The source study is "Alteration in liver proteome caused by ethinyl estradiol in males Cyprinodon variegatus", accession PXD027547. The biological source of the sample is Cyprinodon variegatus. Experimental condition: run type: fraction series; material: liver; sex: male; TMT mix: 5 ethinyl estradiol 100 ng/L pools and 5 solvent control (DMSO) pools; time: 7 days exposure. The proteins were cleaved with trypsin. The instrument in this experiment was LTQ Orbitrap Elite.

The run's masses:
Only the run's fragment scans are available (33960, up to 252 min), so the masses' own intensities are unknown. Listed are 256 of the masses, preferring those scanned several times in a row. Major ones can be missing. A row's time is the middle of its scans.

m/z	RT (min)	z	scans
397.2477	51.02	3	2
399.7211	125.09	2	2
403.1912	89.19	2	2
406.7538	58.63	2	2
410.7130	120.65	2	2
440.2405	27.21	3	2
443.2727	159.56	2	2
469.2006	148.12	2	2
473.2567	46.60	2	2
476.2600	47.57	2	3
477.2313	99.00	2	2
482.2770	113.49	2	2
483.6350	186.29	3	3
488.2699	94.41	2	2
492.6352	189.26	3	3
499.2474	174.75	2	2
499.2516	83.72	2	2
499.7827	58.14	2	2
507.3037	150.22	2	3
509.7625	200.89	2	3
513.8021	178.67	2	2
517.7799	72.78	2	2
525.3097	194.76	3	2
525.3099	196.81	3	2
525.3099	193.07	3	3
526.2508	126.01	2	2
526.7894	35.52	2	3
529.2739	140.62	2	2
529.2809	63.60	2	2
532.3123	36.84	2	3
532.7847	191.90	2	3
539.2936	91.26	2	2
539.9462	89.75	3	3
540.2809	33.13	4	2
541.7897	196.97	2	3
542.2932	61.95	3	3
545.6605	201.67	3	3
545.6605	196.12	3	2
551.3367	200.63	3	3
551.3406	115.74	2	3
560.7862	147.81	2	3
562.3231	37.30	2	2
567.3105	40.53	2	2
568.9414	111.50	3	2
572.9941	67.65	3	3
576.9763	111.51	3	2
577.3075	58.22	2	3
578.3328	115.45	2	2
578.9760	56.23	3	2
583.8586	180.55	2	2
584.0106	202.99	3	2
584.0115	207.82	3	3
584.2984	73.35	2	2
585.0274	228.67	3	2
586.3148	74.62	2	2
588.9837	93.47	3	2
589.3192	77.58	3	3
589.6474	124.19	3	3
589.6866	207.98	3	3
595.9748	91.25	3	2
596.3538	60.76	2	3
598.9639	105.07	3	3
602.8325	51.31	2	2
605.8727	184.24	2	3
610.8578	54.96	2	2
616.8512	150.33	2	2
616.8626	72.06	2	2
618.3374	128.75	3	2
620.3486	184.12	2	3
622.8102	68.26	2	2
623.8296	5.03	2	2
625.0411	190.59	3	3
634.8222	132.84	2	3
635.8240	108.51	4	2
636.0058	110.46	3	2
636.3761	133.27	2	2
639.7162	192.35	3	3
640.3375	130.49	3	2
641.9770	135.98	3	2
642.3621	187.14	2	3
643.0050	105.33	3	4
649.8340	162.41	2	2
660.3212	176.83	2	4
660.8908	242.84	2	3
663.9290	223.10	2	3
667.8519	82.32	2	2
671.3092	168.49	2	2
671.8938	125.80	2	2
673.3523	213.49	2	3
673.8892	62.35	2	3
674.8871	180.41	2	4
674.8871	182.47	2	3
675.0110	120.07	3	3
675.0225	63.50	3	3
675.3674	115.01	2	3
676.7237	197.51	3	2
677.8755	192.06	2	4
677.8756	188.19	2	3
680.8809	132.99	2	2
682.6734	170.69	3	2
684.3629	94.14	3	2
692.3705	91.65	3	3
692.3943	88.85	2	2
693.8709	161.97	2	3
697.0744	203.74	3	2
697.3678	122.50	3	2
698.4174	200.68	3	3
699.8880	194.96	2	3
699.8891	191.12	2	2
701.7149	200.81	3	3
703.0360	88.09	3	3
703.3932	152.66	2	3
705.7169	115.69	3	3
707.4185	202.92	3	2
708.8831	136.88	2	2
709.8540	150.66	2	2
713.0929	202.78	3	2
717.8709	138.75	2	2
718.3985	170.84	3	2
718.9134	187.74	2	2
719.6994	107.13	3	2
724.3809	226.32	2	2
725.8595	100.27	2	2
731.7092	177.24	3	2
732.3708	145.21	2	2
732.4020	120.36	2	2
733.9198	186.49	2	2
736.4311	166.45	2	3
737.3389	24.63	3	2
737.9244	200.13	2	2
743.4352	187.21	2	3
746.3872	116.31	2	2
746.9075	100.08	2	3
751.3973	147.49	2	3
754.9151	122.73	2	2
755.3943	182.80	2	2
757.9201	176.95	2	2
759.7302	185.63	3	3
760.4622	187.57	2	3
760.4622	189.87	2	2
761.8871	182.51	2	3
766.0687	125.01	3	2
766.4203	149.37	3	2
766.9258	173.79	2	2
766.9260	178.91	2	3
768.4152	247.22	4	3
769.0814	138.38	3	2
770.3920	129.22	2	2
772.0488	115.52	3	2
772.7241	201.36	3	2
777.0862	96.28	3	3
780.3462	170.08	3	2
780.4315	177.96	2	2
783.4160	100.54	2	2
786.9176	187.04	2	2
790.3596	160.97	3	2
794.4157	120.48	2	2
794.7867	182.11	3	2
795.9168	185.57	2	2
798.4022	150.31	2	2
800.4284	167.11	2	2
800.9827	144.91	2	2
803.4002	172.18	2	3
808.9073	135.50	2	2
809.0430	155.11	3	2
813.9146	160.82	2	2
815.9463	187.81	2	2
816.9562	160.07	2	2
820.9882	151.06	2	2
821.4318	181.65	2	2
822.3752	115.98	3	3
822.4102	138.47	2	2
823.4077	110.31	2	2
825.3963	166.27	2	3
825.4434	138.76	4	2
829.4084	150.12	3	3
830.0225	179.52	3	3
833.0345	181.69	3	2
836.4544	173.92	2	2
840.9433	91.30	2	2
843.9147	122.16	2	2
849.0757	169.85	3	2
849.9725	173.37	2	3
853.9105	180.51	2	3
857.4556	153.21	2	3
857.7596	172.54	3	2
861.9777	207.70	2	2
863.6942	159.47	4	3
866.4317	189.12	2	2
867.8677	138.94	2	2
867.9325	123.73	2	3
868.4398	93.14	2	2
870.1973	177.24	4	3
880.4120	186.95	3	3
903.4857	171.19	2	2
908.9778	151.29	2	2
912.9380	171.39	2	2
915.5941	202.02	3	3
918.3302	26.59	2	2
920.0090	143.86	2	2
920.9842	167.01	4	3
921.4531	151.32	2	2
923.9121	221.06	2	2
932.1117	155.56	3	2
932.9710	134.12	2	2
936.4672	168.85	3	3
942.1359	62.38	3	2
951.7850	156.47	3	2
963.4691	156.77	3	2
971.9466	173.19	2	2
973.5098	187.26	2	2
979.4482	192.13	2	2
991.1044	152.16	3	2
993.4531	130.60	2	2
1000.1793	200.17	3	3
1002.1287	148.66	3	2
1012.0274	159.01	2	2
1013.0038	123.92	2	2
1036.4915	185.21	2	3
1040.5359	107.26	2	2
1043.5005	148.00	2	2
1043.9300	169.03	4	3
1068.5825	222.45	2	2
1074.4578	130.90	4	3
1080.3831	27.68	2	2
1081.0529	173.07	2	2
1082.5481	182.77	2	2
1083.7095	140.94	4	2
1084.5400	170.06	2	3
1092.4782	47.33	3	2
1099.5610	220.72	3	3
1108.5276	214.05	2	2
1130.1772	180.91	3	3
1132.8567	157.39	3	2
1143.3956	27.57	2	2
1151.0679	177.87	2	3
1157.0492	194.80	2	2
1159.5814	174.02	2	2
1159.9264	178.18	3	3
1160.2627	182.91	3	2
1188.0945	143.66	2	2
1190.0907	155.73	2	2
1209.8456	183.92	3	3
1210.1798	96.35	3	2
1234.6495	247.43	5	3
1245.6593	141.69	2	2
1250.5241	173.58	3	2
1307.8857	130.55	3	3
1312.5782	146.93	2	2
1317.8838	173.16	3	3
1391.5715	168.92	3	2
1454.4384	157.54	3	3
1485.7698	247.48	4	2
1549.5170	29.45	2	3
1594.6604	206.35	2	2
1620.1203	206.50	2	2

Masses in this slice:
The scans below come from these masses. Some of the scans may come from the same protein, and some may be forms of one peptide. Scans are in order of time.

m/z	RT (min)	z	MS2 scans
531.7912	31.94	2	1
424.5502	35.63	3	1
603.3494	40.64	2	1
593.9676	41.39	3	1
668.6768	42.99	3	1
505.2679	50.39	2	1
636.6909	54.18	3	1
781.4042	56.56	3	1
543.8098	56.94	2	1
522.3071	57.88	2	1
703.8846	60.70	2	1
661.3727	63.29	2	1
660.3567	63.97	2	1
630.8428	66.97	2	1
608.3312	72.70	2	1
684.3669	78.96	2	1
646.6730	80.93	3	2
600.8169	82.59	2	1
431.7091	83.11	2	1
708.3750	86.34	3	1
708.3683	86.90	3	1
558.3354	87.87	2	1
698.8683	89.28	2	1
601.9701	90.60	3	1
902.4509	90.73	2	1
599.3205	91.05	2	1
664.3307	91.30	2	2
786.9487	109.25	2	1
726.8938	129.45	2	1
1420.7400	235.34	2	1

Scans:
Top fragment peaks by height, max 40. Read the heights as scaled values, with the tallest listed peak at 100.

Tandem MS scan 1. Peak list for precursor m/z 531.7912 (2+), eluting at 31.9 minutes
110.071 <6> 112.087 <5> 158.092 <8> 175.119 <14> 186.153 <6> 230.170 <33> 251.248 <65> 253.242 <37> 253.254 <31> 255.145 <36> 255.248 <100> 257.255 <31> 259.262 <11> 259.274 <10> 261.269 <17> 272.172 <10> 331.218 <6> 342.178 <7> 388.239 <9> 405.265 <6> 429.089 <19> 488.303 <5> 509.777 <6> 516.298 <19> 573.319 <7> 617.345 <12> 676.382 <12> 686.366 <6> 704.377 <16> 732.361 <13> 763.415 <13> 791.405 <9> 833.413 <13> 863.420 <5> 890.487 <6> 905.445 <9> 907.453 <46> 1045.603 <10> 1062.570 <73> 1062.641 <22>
Suggested sequence: (tmt)-TGQTSSPR (confidence 99%)
Protein: chymotrypsin (A0A3Q2E057)
Fragment matches: 112.087 is imm. R-NH3, 158.092 is y1-NH3, 175.119 is y1, 230.170 is tag ion, 255.145 is y2-NH3, 272.172 is y2, 331.218 is b1, 342.178 is y3-NH3, 388.239 is b2, 488.303 is a3, 516.298 is b3, 617.345 is b4, 676.382 is a5, 686.366 is b5-H2O, 704.377 is b5, 732.361 is y7, 763.415 is a6, 791.405 is b6, 1062.570 is parent

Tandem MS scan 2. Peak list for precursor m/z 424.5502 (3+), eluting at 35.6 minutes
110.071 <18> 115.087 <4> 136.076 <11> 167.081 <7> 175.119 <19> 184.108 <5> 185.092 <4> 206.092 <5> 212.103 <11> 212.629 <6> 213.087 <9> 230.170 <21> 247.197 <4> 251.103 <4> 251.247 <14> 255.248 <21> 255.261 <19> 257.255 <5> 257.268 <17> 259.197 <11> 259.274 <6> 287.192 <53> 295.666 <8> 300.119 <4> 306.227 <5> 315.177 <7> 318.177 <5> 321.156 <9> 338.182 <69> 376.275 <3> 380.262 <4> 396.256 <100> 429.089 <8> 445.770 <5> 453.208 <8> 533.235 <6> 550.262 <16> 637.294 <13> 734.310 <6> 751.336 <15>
Suggested sequence: (tmt)-GHPNSPDYR (confidence 99%)
Protein: inorganic diphosphatase (A0A3Q2DGP2)
Fragment matches: 110.071 is imm. H, 136.076 is imm. Y, 167.081 is int(SP-H2O), 175.119 is y1, 184.108 is int(PN-CO), 185.092 is int(SP), 212.103 is int(PN), 212.629 is b2^2+, 213.087 is int(PD), 230.170 is tag ion, 259.197 is a1, 287.192 is b1, 300.119 is int(SPD), 318.177 is b4^2+, 321.156 is y2-NH3, 338.182 is y2, 396.256 is a2, 453.208 is y3, 533.235 is y4-NH3, 550.262 is y4, 637.294 is y5, 734.310 is y6-NH3, 751.336 is y6

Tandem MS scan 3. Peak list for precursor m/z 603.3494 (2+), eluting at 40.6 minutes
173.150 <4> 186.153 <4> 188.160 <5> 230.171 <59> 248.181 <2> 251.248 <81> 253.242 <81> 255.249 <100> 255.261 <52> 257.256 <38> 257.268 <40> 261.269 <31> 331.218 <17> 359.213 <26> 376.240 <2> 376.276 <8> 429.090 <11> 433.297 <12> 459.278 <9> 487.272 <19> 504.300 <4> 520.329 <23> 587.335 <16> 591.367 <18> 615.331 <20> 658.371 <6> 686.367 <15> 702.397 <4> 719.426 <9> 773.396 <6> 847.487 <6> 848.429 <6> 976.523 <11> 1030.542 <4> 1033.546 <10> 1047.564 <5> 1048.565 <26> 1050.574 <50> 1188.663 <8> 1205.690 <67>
Suggested sequence: (tmt)-EQQASGK(tmt) (confidence 99%)
Protein: Eukaryotic translation initiation factor 2A (A0A3Q2C732)
Fragment matches: 230.171 is tag ion, 331.218 is a1, 359.213 is b1, 376.276 is y1, 433.297 is y2, 459.278 is a2, 487.272 is b2, 520.329 is y3, 587.335 is a3, 591.367 is y4, 615.331 is b3, 658.371 is a4, 686.367 is b4, 702.397 is y5-NH3, 719.426 is y5, 773.396 is b5, 847.487 is y6, 1205.690 is parent

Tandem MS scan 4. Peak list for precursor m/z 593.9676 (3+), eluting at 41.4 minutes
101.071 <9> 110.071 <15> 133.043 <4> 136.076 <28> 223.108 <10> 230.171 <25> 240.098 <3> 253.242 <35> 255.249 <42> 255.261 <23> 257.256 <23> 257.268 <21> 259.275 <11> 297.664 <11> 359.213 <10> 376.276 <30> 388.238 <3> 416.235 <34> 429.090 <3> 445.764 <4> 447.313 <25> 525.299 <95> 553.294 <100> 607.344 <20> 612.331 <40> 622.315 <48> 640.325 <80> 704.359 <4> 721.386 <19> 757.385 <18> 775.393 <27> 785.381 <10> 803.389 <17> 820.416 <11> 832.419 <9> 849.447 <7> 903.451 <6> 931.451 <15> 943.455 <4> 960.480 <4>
Suggested sequence: (tmt)-EGHSYQQNC(cam)AK(tmt) (confidence 99%)
Protein: NADH dehydrogenase [ubiquinone] 1 beta subcomplex subunit 10 (A0A3Q2CAA4)
Fragment matches: 101.071 is imm. Q, 110.071 is imm. H, 133.043 is imm. C(cam), 136.076 is imm. Y, 230.171 is tag ion, 359.213 is b1, 376.276 is y1, 388.238 is a2, 416.235 is b2, 447.313 is y2, 525.299 is a3, 553.294 is b3, 607.344 is y3, 612.331 is a4, 622.315 is b4-H2O, 640.325 is b4, 704.359 is y4-NH3, 721.386 is y4, 775.393 is a5, 785.381 is b5-H2O, 803.389 is b5, 832.419 is y5-NH3, 849.447 is y5, 903.451 is a6, 931.451 is b6, 960.480 is y6-NH3

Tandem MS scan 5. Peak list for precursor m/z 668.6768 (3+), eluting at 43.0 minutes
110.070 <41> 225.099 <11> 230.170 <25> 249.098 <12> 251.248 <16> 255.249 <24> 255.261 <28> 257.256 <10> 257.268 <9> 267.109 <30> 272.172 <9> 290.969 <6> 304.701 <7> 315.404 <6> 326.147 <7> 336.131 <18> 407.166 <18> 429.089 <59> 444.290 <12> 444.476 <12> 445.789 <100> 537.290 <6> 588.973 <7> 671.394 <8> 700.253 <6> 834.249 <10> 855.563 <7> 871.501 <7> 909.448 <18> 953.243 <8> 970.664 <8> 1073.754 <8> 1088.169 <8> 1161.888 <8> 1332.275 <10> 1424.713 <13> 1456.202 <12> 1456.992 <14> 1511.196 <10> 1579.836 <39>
Suggested sequence: (ac)-SHSAPSEK(tmt)PSNPQNPR (confidence 90%)
Protein: Peptidyl-prolyl cis-trans isomerase D (A0A3Q2FHT8)
Fragment matches: 110.070 is imm. H, 230.170 is tag ion, 249.098 is b2-H2O, 267.109 is b2, 272.172 is y2, 326.147 is a3, 336.131 is b3-H2O, 407.166 is b4-H2O, 671.394 is int(PSEK(tmt)), 909.448 is y8, 1579.836 is y12

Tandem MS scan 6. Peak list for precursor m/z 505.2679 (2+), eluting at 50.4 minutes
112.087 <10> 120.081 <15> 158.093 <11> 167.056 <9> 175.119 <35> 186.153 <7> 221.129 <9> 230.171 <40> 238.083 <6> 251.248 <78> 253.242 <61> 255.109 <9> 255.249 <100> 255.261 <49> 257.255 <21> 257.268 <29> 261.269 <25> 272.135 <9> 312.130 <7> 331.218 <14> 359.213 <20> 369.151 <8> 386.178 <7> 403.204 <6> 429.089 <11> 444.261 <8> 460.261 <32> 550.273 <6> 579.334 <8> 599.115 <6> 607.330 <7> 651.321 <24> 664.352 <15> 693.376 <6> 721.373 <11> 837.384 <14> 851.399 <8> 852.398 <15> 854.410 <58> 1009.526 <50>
Suggested sequence: (tmt)-ETFGGNR (confidence 99%)
Protein: Fibrinogen beta chain (A0A3Q2G4W3)
Fragment matches: 112.087 is imm. R-NH3, 120.081 is imm. F, 158.093 is y1-NH3, 175.119 is y1, 230.171 is tag ion, 272.135 is y2-NH3, 331.218 is a1, 359.213 is b1, 386.178 is y4-NH3, 403.204 is y4, 460.261 is b2, 550.273 is y5, 579.334 is a3, 607.330 is b3, 651.321 is y6, 664.352 is b4, 693.376 is a5, 721.373 is b5, 1009.526 is parent

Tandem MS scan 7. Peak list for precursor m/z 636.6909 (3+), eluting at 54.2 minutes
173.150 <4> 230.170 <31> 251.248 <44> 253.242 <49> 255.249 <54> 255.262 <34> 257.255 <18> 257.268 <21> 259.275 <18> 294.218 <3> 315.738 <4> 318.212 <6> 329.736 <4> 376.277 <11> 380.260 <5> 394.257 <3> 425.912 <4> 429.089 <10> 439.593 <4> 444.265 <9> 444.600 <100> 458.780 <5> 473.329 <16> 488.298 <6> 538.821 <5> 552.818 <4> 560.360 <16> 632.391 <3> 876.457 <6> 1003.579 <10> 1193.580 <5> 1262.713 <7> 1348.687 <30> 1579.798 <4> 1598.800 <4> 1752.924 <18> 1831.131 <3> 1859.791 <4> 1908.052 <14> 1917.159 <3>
Suggested sequence: (tmt)-K(tmt)AEESTEDSPK(tmt) (confidence 99%)
Protein: Uncharacterized protein (A0A3Q2GJ83)
Fragment matches: 230.170 is tag ion, 294.218 is b1^2+, 329.736 is b2^2+, 376.277 is y1, 394.257 is b3^2+, 458.780 is b4^2+, 473.329 is y2, 552.818 is b6^2+, 560.360 is y3, 1003.579 is b5, 1348.687 is b8, 1908.052 is parent

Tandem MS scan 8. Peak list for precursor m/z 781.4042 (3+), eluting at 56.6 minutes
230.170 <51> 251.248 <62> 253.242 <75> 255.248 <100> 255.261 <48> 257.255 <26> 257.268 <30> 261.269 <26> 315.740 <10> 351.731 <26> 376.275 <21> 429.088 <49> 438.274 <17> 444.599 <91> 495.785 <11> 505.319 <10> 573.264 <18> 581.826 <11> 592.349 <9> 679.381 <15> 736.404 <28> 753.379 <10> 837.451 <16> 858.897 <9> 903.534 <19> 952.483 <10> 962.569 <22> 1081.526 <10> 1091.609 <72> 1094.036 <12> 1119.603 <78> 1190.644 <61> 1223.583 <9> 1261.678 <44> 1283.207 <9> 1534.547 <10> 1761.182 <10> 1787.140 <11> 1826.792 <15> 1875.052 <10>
Suggested sequence: (tmt)-K(tmt)DNSSEAAEDTGSSEK(tmt) (confidence 99%)
Protein: Uncharacterized protein (A0A3Q2GJ83)
Fragment matches: 230.170 is tag ion, 351.731 is b2^2+, 376.275 is y1, 495.785 is b5^2+, 505.319 is y2, 592.349 is y3, 679.381 is y4, 736.404 is y5, 753.379 is b10^2+, 837.451 is y6, 903.534 is b4, 952.483 is y7, 1081.526 is y8, 1091.609 is a6, 1119.603 is b6, 1190.644 is b7, 1223.583 is y10, 1261.678 is b8

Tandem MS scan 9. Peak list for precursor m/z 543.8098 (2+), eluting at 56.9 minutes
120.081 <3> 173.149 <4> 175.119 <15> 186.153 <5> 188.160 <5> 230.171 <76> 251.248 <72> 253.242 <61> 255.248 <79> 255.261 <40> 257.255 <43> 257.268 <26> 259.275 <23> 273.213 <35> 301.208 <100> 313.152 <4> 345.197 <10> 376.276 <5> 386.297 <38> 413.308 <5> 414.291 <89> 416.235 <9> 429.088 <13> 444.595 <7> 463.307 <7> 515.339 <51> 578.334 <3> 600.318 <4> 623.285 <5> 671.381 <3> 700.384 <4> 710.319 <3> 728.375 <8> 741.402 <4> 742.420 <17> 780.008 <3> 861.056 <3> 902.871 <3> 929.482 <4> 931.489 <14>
Suggested sequence: no peptide assigned

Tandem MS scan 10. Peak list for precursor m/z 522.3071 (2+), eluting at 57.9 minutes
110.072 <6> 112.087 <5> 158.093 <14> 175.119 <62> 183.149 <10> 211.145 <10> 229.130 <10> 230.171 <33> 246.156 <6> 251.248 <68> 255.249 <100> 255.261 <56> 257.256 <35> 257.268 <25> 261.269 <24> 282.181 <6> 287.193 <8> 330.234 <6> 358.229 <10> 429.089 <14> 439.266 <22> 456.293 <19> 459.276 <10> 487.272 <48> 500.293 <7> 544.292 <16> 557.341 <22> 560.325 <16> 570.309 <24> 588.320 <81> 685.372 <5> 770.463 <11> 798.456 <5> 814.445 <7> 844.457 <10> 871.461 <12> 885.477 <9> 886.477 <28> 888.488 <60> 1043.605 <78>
Suggested sequence: (tmt)-GAETPLAR (confidence 99%)
Protein: Isocitrate dehydrogenase [NAD] subunit, mitochondrial (A0A3Q2DVJ9)
Fragment matches: 112.087 is imm. R-NH3, 158.093 is y1-NH3, 175.119 is y1, 229.130 is y2-NH3, 230.171 is tag ion, 246.156 is y2, 282.181 is int(PLA), 287.193 is b1, 330.234 is a2, 358.229 is b2, 439.266 is y4-NH3, 456.293 is y4, 459.276 is a3, 487.272 is b3, 557.341 is y5, 560.325 is a4, 570.309 is b4-H2O, 588.320 is b4, 685.372 is b5, 770.463 is a6, 798.456 is b6, 1043.605 is parent

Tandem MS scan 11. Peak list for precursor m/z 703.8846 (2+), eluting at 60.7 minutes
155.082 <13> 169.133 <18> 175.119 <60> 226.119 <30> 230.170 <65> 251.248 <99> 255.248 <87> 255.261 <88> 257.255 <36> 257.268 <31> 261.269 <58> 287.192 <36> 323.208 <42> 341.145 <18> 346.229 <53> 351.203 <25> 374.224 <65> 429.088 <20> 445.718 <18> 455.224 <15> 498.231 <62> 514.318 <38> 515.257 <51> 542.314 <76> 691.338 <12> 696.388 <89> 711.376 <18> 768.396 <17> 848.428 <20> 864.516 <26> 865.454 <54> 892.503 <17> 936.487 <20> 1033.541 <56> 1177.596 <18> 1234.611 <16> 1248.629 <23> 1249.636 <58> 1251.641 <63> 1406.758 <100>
Suggested sequence: (tmt)-GSPAPGPVPQDR (confidence 99%)
Protein: Glutathione S-transferase omega (A0A3Q2DA87)
Fragment matches: 155.082 is int(PG), 175.119 is y1, 226.119 is int(PQ), 230.170 is tag ion, 287.192 is b1, 341.145 is int(PQD), 346.229 is a2, 351.203 is int(PGPV), 374.224 is b2, 498.231 is y4-NH3, 514.318 is a4, 515.257 is y4, 542.314 is b4, 696.388 is b6, 711.376 is y6, 768.396 is y7, 848.428 is y8-NH3, 864.516 is a8, 865.454 is y8, 892.503 is b8, 936.487 is y9, 1033.541 is y10, 1406.758 is parent

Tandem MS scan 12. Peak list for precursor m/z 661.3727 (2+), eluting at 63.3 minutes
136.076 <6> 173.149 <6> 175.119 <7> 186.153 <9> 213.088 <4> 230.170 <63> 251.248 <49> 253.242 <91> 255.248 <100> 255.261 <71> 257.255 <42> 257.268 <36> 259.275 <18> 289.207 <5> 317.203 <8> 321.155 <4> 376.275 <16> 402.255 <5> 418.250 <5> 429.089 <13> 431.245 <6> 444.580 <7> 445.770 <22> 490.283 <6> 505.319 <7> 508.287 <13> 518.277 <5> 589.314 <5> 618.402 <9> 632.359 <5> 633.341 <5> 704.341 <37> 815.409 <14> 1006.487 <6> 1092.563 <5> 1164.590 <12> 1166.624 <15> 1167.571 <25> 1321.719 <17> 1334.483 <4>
Suggested sequence: (tmt)-SNSADIEK(tmt) (confidence 90%)
Protein: Mesencephalic astrocyte-derived neurotrophic factor (A0A3Q2EF80)
Fragment matches: 230.170 is tag ion, 289.207 is a1, 317.203 is b1, 376.275 is y1, 431.245 is b2, 490.283 is a3, 505.319 is y2, 518.277 is b3, 589.314 is b4, 618.402 is y3, 704.341 is b5

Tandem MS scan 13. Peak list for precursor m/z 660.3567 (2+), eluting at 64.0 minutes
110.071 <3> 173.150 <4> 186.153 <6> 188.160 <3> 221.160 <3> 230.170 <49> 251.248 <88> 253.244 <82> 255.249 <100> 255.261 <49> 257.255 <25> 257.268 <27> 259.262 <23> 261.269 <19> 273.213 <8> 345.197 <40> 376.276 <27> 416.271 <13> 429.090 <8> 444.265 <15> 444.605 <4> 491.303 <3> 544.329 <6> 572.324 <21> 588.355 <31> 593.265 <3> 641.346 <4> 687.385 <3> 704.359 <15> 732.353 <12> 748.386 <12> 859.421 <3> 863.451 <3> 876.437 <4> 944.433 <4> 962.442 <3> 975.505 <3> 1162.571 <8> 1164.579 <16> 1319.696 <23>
Suggested sequence: (tmt)-DVQC(cam)PDK(tmt) (confidence 99%)
Protein: Granulin b (A0A3Q2DTQ9)
Fragment matches: 230.170 is tag ion, 345.197 is b1, 376.276 is y1, 416.271 is a2, 444.265 is b2, 491.303 is y2, 544.329 is a3, 572.324 is b3, 588.355 is y3, 704.359 is a4, 732.353 is b4, 748.386 is y4, 859.421 is y5-NH3, 876.437 is y5, 944.433 is b6, 975.505 is y6, 1319.696 is parent

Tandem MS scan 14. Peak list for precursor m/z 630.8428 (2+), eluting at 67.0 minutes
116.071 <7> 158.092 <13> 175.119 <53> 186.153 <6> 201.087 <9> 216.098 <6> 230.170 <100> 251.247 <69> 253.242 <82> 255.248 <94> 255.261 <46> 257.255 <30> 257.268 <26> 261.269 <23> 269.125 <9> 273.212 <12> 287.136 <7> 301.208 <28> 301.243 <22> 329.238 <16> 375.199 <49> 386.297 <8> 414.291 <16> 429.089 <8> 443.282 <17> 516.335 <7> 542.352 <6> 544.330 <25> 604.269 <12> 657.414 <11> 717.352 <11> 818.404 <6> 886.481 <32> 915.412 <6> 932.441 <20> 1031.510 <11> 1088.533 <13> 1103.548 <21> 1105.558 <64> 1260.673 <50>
Suggested sequence: (tmt)-VNTLGGDAER (confidence 99%)
Protein: Spectrin alpha, non-erythrocytic 1 (A0A3Q2CL27)
Fragment matches: 158.092 is y1-NH3, 175.119 is y1, 230.170 is tag ion, 287.136 is y2-NH3, 301.243 is a1, 329.238 is b1, 375.199 is y3, 443.282 is b2, 516.335 is a3, 544.330 is b3, 604.269 is y6, 657.414 is b4, 717.352 is y7, 818.404 is y8, 886.481 is b7, 915.412 is y9-NH3, 932.441 is y9, 1260.673 is parent

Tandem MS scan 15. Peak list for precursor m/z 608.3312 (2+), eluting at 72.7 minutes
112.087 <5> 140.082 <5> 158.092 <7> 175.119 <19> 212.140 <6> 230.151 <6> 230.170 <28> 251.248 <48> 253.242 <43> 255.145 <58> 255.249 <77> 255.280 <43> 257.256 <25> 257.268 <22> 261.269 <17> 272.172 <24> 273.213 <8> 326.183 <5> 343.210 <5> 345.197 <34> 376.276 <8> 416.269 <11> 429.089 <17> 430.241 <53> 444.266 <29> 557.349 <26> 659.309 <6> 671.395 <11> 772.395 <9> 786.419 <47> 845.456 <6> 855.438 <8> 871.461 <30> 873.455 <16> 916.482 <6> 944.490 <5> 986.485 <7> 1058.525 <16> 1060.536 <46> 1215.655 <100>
Suggested sequence: (tmt)-DVLNDSAPR (confidence 99%)
Protein: Glutamine--tRNA ligase (A0A3Q2GI66)
Fragment matches: 112.087 is imm. R-NH3, 158.092 is y1-NH3, 175.119 is y1, 230.170 is tag ion, 255.145 is y2-NH3, 272.172 is y2, 326.183 is y3-NH3, 343.210 is y3, 345.197 is b1, 416.269 is a2, 430.241 is y4, 444.266 is b2, 557.349 is b3, 659.309 is y6, 671.395 is b4, 772.395 is y7, 786.419 is b5, 845.456 is a6, 855.438 is b6-H2O, 871.461 is y8, 873.455 is b6, 944.490 is b7, 1215.655 is parent

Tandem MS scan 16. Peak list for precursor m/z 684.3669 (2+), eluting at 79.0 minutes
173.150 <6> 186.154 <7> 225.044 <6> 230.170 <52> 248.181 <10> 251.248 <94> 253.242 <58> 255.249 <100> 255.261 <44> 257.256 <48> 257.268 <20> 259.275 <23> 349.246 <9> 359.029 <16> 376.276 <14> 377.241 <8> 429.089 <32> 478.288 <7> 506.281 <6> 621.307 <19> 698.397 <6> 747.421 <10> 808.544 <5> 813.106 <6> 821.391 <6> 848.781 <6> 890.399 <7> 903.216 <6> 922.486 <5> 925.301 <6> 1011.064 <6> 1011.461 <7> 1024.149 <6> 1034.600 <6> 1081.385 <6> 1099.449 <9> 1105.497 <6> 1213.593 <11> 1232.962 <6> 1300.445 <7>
Suggested sequence: (tmt)-FEDAENGK(tmt) (confidence 80%)
Protein: 10-formyltetrahydrofolate dehydrogenase (A0A3Q2EJ96), if the peptide is right
Fragment matches: 230.170 is tag ion, 349.246 is a1, 376.276 is y1, 377.241 is b1, 478.288 is a2, 506.281 is b2, 621.307 is b3, 747.421 is y5, 821.391 is b5

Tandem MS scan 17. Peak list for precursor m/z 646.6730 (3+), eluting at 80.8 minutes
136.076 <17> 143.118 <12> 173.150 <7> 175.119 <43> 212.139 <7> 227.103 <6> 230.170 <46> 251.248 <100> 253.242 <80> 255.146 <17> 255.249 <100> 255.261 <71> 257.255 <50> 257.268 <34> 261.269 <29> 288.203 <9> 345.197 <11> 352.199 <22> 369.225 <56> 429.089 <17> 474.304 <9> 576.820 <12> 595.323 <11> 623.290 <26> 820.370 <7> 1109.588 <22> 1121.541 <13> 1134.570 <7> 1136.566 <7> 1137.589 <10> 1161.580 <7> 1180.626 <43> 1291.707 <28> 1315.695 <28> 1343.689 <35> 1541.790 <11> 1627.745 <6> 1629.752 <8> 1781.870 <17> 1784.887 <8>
Suggested sequence: (tmt)-DYDK(tmt)EAYPEPPR (confidence 99%)
Protein: NADH dehydrogenase [ubiquinone] 1 beta subcomplex subunit 10 (A0A3Q2CAA4)
Fragment matches: 136.076 is imm. Y, 175.119 is y1, 230.170 is tag ion, 255.146 is y2-NH3, 345.197 is b1, 352.199 is y3-NH3, 369.225 is y3, 595.323 is y5, 623.290 is b3, 1109.588 is b5, 1180.626 is b6, 1315.695 is a7, 1343.689 is b7

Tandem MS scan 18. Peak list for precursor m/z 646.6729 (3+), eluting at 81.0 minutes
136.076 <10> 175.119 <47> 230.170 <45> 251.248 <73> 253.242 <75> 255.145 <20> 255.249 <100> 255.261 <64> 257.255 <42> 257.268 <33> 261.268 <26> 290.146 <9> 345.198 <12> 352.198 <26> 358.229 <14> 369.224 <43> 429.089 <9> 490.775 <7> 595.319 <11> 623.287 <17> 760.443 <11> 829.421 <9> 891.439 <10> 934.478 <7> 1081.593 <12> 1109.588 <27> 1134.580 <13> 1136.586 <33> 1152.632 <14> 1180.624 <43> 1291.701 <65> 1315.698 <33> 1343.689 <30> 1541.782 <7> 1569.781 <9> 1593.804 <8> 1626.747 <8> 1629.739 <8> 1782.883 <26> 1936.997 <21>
The same precursor as scan 17 and at about the same time. Shared peaks include that scan's b1, b3, b5, b6, b7, y1, y3 and y5.
Suggested sequence: (tmt)-DYDK(tmt)EAYPEPPR (confidence 99%)
Protein: NADH dehydrogenase [ubiquinone] 1 beta subcomplex subunit 10 (A0A3Q2CAA4)
Fragment matches: 136.076 is imm. Y, 175.119 is y1, 230.170 is tag ion, 255.145 is y2-NH3, 345.198 is b1, 352.198 is y3-NH3, 369.224 is y3, 490.775 is b4^2+, 595.319 is y5, 623.287 is b3, 829.421 is y7, 1081.593 is a5, 1109.588 is b5, 1152.632 is a6, 1180.624 is b6, 1315.698 is a7, 1343.689 is b7, 1541.782 is a9, 1569.781 is b9, 1593.804 is y11

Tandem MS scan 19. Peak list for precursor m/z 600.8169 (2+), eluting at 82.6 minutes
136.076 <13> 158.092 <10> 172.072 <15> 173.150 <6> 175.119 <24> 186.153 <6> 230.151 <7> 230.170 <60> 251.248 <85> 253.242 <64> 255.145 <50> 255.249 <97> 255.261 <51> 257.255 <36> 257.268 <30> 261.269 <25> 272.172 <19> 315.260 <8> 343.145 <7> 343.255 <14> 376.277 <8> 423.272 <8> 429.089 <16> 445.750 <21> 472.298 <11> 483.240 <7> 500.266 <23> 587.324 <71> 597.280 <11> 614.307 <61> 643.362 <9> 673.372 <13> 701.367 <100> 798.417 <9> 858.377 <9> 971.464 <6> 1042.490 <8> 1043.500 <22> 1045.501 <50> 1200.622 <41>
Suggested sequence: (tmt)-LEDNPMPR (confidence 99%)
Protein: Peptidase M20 domain containing 1, tandem duplicate 2 (A0A3Q2GB45)
Fragment matches: 158.092 is y1-NH3, 175.119 is y1, 230.170 is tag ion, 255.145 is y2-NH3, 272.172 is y2, 315.260 is a1, 343.145 is int(NPM), 343.255 is b1, 472.298 is b2, 483.240 is y4-NH3, 500.266 is y4, 587.324 is b3, 597.280 is y5-NH3, 614.307 is y5, 673.372 is a4, 701.367 is b4, 798.417 is b5, 858.377 is y7, 1200.622 is parent

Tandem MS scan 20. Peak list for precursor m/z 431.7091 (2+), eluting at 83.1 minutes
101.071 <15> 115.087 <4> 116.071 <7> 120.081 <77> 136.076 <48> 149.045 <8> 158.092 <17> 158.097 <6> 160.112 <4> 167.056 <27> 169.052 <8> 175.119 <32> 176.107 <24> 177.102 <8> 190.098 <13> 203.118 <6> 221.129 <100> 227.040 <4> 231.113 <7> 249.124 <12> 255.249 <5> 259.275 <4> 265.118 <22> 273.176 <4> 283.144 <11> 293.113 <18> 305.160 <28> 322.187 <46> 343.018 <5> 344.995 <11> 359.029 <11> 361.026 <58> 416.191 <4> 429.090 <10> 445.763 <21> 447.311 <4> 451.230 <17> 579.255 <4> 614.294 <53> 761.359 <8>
Suggested sequence: none found

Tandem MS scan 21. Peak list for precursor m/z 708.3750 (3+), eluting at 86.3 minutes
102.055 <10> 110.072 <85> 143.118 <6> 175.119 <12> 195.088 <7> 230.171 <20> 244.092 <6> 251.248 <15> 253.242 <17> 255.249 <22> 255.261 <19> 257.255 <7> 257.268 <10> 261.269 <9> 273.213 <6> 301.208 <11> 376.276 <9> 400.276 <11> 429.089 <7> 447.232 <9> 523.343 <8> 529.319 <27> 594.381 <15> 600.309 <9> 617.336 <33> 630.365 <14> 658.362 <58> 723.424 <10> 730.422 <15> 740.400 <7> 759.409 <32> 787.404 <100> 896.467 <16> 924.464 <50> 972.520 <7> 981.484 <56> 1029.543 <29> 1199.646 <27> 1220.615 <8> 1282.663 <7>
Suggested sequence: (tmt)-AVEEEHGLGNQIGLGSQR (confidence 99%)
Protein: Transmembrane protein 205 (A0A3Q2E5S2)
Fragment matches: 102.055 is imm. E, 110.072 is imm. H, 175.119 is y1, 195.088 is int(HG), 230.171 is tag ion, 273.213 is a1, 301.208 is b1, 400.276 is b2, 447.232 is y4, 529.319 is b3, 600.309 is y6-NH3, 617.336 is y6, 630.365 is a4, 658.362 is b4, 730.422 is y7, 759.409 is a5, 787.404 is b5, 896.467 is a6, 924.464 is b6, 972.520 is y9, 981.484 is b7, 1029.543 is y10, 1199.646 is y12

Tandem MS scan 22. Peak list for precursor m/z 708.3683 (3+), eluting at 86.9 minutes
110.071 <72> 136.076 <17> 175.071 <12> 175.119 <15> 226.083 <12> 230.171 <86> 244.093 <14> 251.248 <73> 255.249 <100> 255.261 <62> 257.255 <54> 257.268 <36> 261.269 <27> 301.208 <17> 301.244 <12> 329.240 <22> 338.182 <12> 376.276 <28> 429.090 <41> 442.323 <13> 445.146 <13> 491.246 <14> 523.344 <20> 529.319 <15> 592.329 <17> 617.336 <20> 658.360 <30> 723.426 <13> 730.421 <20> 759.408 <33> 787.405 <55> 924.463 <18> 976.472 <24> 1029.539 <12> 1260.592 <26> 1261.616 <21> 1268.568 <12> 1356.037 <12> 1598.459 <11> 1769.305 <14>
Same precursor as scan 21. Recurring here: scan 21's b3, b4, b5, b6, y1, y6, y7 and y10.
Suggested sequence: (tmt)-AVEEEHGLGNQIGLGSQR (confidence 90%)
Protein: Transmembrane protein 205 (A0A3Q2E5S2)
Fragment matches: 110.071 is imm. H, 175.119 is y1, 230.171 is tag ion, 301.208 is b1, 491.246 is b7^2+, 529.319 is b3, 617.336 is y6, 658.360 is b4, 730.421 is y7, 759.408 is a5, 787.405 is b5, 924.463 is b6, 1029.539 is y10

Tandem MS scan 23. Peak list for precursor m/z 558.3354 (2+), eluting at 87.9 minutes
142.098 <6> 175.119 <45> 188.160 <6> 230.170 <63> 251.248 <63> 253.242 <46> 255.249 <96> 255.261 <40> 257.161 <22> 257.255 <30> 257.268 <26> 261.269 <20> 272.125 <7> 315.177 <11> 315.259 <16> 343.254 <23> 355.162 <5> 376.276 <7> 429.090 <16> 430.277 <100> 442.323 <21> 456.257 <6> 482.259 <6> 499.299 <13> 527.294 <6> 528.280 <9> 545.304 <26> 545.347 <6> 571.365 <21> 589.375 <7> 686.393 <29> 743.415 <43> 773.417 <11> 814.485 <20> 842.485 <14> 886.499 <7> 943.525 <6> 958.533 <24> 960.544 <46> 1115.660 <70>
Suggested sequence: (tmt)-LVEN(deam)GVVR (confidence 99%)
Protein: Glutamine--tRNA ligase (A0A3Q2GI66)
Fragment matches: 175.119 is y1, 230.170 is tag ion, 257.161 is y2-NH3, 272.125 is int(N(deam)GV), 315.259 is a1, 343.254 is b1, 430.277 is y4, 442.323 is b2, 528.280 is y5-NH3, 545.304 is y5, 571.365 is b3, 686.393 is b4, 743.415 is b5, 773.417 is y7, 814.485 is a6, 842.485 is b6, 1115.660 is parent

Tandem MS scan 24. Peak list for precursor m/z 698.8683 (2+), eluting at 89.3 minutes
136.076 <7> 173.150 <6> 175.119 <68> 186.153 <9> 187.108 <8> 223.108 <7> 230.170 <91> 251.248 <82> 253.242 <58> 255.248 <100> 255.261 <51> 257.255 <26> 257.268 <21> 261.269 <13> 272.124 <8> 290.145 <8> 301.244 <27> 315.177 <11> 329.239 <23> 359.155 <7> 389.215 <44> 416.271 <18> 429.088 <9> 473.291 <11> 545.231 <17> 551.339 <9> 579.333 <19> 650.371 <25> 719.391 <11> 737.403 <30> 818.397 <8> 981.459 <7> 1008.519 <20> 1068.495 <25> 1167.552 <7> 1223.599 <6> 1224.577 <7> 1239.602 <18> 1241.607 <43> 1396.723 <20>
Suggested sequence: (tmt)-VSYASVGDVDR (confidence 99%)
Protein: 10-formyltetrahydrofolate dehydrogenase (A0A3Q2EJ96)
Fragment matches: 136.076 is imm. Y, 175.119 is y1, 230.170 is tag ion, 272.124 is int(VGD), 290.145 is y2, 301.244 is a1, 329.239 is b1, 359.155 is int(SVGD), 389.215 is y3, 416.271 is b2, 551.339 is a3, 579.333 is b3, 650.371 is b4, 719.391 is b5-H2O, 737.403 is b5, 818.397 is y8, 981.459 is y9, 1008.519 is b8, 1068.495 is y10, 1396.723 is parent

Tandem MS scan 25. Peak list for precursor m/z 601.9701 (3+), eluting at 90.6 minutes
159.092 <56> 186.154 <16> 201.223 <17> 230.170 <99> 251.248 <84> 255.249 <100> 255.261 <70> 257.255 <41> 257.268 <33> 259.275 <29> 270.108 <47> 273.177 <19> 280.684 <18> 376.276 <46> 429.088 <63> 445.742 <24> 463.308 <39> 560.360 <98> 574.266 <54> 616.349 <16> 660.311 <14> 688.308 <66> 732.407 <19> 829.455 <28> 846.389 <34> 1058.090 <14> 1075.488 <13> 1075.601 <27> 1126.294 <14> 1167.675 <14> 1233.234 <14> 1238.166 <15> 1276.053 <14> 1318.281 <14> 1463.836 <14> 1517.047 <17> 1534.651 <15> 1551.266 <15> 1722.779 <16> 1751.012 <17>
Suggested sequence: (tmt)-DNDNWTPGDPSK(tmt) (confidence 99%)
Protein: Fibrinogen beta chain (A0A3Q2G4W3)
Fragment matches: 159.092 is imm. W, 230.170 is tag ion, 270.108 is int(PGD), 280.684 is y3^2+, 376.276 is y1, 463.308 is y2, 560.360 is y3, 574.266 is b3, 660.311 is a4, 688.308 is b4, 732.407 is y5, 829.455 is y6

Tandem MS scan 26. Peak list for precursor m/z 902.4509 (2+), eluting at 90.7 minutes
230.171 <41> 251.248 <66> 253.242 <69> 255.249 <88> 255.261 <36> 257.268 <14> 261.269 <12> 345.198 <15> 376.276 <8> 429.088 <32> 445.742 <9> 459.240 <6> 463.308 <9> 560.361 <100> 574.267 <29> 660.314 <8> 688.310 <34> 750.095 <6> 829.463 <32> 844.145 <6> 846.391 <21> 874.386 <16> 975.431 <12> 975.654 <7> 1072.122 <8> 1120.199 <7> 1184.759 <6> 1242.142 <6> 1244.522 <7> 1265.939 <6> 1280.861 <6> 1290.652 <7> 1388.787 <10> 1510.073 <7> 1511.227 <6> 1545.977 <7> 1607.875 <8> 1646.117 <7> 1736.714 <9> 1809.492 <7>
The same neutral mass as scan 25, in a different charge state and at about the same time. The peaks in common include that scan's b3, b4, y1, y2, y3 and y6.
Suggested sequence: (tmt)-DNDNWTPGDPSK(tmt) (confidence 99%)
Protein: Fibrinogen beta chain (A0A3Q2G4W3)
Fragment matches: 230.171 is tag ion, 345.198 is b1, 376.276 is y1, 459.240 is b2, 463.308 is y2, 560.361 is y3, 574.267 is b3, 660.314 is a4, 688.310 is b4, 829.463 is y6, 846.391 is a5, 874.386 is b5, 975.431 is b6

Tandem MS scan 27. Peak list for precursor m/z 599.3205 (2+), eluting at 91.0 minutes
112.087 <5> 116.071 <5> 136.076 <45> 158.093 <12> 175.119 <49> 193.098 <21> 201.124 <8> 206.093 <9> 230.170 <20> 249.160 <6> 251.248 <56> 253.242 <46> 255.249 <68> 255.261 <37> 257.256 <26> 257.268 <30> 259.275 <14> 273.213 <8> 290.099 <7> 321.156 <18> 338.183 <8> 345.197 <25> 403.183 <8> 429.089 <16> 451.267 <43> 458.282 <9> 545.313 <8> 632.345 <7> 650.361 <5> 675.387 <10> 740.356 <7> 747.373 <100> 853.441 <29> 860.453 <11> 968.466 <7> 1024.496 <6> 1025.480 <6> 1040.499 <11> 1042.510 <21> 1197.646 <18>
Suggested sequence: (tmt)-DLSSDIYR (confidence 99%)
Protein: Peptidase M20 domain containing 1, tandem duplicate 2 (A0A3Q2GB45)
Fragment matches: 112.087 is imm. R-NH3, 136.076 is imm. Y, 158.093 is y1-NH3, 175.119 is y1, 201.124 is int(LS), 230.170 is tag ion, 290.099 is int(SSD), 321.156 is y2-NH3, 338.183 is y2, 345.197 is b1, 403.183 is int(LSSD), 451.267 is y3, 458.282 is b2, 545.313 is b3, 632.345 is b4, 740.356 is y6, 747.373 is b5, 853.441 is y7, 860.453 is b6

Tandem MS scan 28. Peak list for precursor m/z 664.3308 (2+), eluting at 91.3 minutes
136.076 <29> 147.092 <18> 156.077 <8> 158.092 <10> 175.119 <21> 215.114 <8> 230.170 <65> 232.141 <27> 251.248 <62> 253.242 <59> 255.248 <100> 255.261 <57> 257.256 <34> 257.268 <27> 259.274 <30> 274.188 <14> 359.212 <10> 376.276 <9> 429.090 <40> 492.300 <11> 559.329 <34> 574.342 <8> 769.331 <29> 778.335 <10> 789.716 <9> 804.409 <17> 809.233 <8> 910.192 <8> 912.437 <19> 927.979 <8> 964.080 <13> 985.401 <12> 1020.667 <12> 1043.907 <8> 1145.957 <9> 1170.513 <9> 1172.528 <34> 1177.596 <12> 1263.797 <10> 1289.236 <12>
Suggested sequence: (tmt)-LTDMNYEGR (confidence 85%)
Protein: Nuclear pore complex protein Nup98-Nup96 (A0A3Q2EB38)
Fragment matches: 136.076 is imm. Y, 158.092 is y1-NH3, 175.119 is y1, 215.114 is y2-NH3, 230.170 is tag ion, 232.141 is y2, 559.329 is b3, 769.331 is y6, 804.409 is b5, 985.401 is y8

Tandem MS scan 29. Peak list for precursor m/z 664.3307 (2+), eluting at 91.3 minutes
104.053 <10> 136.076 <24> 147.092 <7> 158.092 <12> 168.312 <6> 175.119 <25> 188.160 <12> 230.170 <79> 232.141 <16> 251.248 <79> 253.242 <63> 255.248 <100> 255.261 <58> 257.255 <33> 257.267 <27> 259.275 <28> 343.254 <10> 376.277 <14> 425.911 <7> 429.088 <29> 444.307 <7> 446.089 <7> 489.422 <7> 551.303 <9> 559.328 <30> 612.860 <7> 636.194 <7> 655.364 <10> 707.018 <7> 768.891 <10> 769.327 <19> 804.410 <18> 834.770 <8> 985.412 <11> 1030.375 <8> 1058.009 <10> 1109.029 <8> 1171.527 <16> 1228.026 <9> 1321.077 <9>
The same precursor as scan 28 and at about the same time. Recurring here: scan 28's b3, b5, y1, y2, y6 and y8.
Suggested sequence: (tmt)-LTDMNYEGR (confidence 90%)
Protein: Nuclear pore complex protein Nup98-Nup96 (A0A3Q2EB38)
Fragment matches: 104.053 is imm. M, 136.076 is imm. Y, 158.092 is y1-NH3, 175.119 is y1, 230.170 is tag ion, 232.141 is y2, 343.254 is b1, 444.307 is b2, 559.328 is b3, 769.327 is y6, 804.410 is b5, 985.412 is y8

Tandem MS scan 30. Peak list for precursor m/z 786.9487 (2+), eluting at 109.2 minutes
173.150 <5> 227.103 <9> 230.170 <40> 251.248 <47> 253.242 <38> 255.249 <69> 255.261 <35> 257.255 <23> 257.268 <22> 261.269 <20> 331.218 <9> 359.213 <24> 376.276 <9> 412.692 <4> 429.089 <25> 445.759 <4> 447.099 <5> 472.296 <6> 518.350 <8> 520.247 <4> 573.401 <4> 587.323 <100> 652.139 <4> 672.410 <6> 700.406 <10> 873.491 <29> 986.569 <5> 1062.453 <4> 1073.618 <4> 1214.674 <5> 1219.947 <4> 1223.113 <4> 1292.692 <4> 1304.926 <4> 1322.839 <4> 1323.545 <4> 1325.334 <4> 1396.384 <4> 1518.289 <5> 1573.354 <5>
Suggested sequence: (tmt)-ELDIPEEAAK(tmt) (confidence 99%)
Protein: peptidyl-tRNA hydrolase (A0A3Q2EES4)
Fragment matches: 230.170 is tag ion, 331.218 is a1, 359.213 is b1, 376.276 is y1, 472.296 is b2, 518.350 is y3, 587.323 is b3, 672.410 is a4, 700.406 is b4, 873.491 is y6, 986.569 is y7, 1214.674 is y9

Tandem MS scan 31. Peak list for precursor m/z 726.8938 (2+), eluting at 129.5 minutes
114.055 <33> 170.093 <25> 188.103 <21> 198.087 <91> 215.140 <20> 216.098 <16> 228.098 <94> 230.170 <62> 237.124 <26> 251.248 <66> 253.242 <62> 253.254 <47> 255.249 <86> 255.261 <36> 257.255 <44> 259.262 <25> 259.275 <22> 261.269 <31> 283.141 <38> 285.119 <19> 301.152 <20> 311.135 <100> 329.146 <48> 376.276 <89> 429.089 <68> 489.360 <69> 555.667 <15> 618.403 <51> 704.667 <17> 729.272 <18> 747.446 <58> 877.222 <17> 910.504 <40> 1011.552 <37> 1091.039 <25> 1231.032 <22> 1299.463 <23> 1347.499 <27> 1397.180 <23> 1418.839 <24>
Suggested sequence: (ac)-ANTITYEELK(tmt) (confidence 99%)
Protein: Thiosulfate sulfurtransferase like domain containing 1 (A0A3Q2E2L6)
Fragment matches: 114.055 is b1, 228.098 is b2, 230.170 is tag ion, 301.152 is a3, 311.135 is b3-H2O, 329.146 is b3, 376.276 is y1, 489.360 is y2, 618.403 is y3, 747.446 is y4, 910.504 is y5, 1011.552 is y6

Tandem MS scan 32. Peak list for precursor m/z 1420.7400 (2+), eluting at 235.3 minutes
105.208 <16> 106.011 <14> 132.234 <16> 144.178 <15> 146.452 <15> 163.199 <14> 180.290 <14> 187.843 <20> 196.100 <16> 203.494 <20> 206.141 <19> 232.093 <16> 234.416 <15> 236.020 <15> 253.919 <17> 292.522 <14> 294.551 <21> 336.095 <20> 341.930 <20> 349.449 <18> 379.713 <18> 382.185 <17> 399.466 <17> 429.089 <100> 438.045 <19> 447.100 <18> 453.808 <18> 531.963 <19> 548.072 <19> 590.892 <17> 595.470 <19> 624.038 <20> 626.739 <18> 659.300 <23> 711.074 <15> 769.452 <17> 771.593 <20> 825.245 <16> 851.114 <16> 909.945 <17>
Suggested sequence: unassigned

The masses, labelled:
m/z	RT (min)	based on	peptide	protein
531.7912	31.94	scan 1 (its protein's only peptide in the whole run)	(tmt)-TGQTSSPR	chymotrypsin (A0A3Q2E057) (rests on one peptide)
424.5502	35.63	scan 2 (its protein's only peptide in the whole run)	(tmt)-GHPNSPDYR	inorganic diphosphatase (A0A3Q2DGP2) (rests on one peptide)
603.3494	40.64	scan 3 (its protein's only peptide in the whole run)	(tmt)-EQQASGK(tmt)	Eukaryotic translation initiation factor 2A (A0A3Q2C732) (rests on one peptide)
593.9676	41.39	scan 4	(tmt)-EGHSYQQNC(cam)AK(tmt)	NADH dehydrogenase [ubiquinone] 1 beta subcomplex subunit 10 (A0A3Q2CAA4)
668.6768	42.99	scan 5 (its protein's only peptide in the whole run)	(ac)-SHSAPSEK(tmt)PSNPQNPR	Peptidyl-prolyl cis-trans isomerase D (A0A3Q2FHT8) (rests on one peptide)
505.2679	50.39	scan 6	(tmt)-ETFGGNR	Fibrinogen beta chain (A0A3Q2G4W3)
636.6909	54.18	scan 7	(tmt)-K(tmt)AEESTEDSPK(tmt)	Uncharacterized protein (A0A3Q2GJ83)
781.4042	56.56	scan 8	(tmt)-K(tmt)DNSSEAAEDTGSSEK(tmt)	Uncharacterized protein (A0A3Q2GJ83)
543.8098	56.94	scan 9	not assigned	-
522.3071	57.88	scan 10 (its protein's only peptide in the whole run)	(tmt)-GAETPLAR	Isocitrate dehydrogenase [NAD] subunit, mitochondrial (A0A3Q2DVJ9) (rests on one peptide)
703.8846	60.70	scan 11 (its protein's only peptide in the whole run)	(tmt)-GSPAPGPVPQDR	Glutathione S-transferase omega (A0A3Q2DA87) (rests on one peptide)
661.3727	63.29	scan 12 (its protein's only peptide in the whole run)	(tmt)-SNSADIEK(tmt)	Mesencephalic astrocyte-derived neurotrophic factor (A0A3Q2EF80) (rests on one peptide)
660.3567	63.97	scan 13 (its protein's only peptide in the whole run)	(tmt)-DVQC(cam)PDK(tmt)	Granulin b (A0A3Q2DTQ9) (rests on one peptide)
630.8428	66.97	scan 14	(tmt)-VNTLGGDAER	Spectrin alpha, non-erythrocytic 1 (A0A3Q2CL27)
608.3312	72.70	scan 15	(tmt)-DVLNDSAPR	Glutamine--tRNA ligase (A0A3Q2GI66)
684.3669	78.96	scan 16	(tmt)-FEDAENGK(tmt) (uncertain)	10-formyltetrahydrofolate dehydrogenase (A0A3Q2EJ96), if the peptide is right
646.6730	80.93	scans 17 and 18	(tmt)-DYDK(tmt)EAYPEPPR	NADH dehydrogenase [ubiquinone] 1 beta subcomplex subunit 10 (A0A3Q2CAA4)
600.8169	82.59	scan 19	(tmt)-LEDNPMPR	Peptidase M20 domain containing 1, tandem duplicate 2 (A0A3Q2GB45)
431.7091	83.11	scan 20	not assigned	-
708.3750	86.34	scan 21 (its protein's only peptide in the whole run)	(tmt)-AVEEEHGLGNQIGLGSQR	Transmembrane protein 205 (A0A3Q2E5S2) (rests on one peptide)
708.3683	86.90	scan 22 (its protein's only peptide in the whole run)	(tmt)-AVEEEHGLGNQIGLGSQR	Transmembrane protein 205 (A0A3Q2E5S2) (rests on one peptide)
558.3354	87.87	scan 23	(tmt)-LVEN(deam)GVVR	Glutamine--tRNA ligase (A0A3Q2GI66)
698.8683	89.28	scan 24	(tmt)-VSYASVGDVDR	10-formyltetrahydrofolate dehydrogenase (A0A3Q2EJ96)
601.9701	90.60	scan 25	(tmt)-DNDNWTPGDPSK(tmt)	Fibrinogen beta chain (A0A3Q2G4W3)
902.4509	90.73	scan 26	(tmt)-DNDNWTPGDPSK(tmt)	Fibrinogen beta chain (A0A3Q2G4W3)
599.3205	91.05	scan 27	(tmt)-DLSSDIYR	Peptidase M20 domain containing 1, tandem duplicate 2 (A0A3Q2GB45)
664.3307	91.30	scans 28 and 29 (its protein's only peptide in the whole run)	(tmt)-LTDMNYEGR	Nuclear pore complex protein Nup98-Nup96 (A0A3Q2EB38) (rests on one peptide)
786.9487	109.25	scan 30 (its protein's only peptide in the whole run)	(tmt)-ELDIPEEAAK(tmt)	peptidyl-tRNA hydrolase (A0A3Q2EES4) (rests on one peptide)
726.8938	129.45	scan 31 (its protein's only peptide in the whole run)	(ac)-ANTITYEELK(tmt)	Thiosulfate sulfurtransferase like domain containing 1 (A0A3Q2E2L6) (rests on one peptide)
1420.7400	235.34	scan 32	not assigned	-

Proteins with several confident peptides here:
- Scans 4, 17 and 18: 2 peptides of NADH dehydrogenase [ubiquinone] 1 beta subcomplex subunit 10 (A0A3Q2CAA4). These scans cover residues 42-53 and 155-165 of its 209 residues.
- Scans 6, 25 and 26: 2 peptides of Fibrinogen beta chain (A0A3Q2G4W3). These scans cover residues 56-62 and 415-426 of its 495 residues.
- Scans 7 and 8: 2 peptides of Uncharacterized protein (A0A3Q2GJ83). These scans cover residues 1-16 and 44-54 of its 115 residues.
- Scans 15 and 23: 2 peptides of Glutamine--tRNA ligase (A0A3Q2GI66). These scans cover residues 503-510 and 560-568 of its 776 residues.
- Scans 19 and 27: 2 peptides of Peptidase M20 domain containing 1, tandem duplicate 2 (A0A3Q2GB45). These scans cover residues 322-329 and 486-493 of its 548 residues.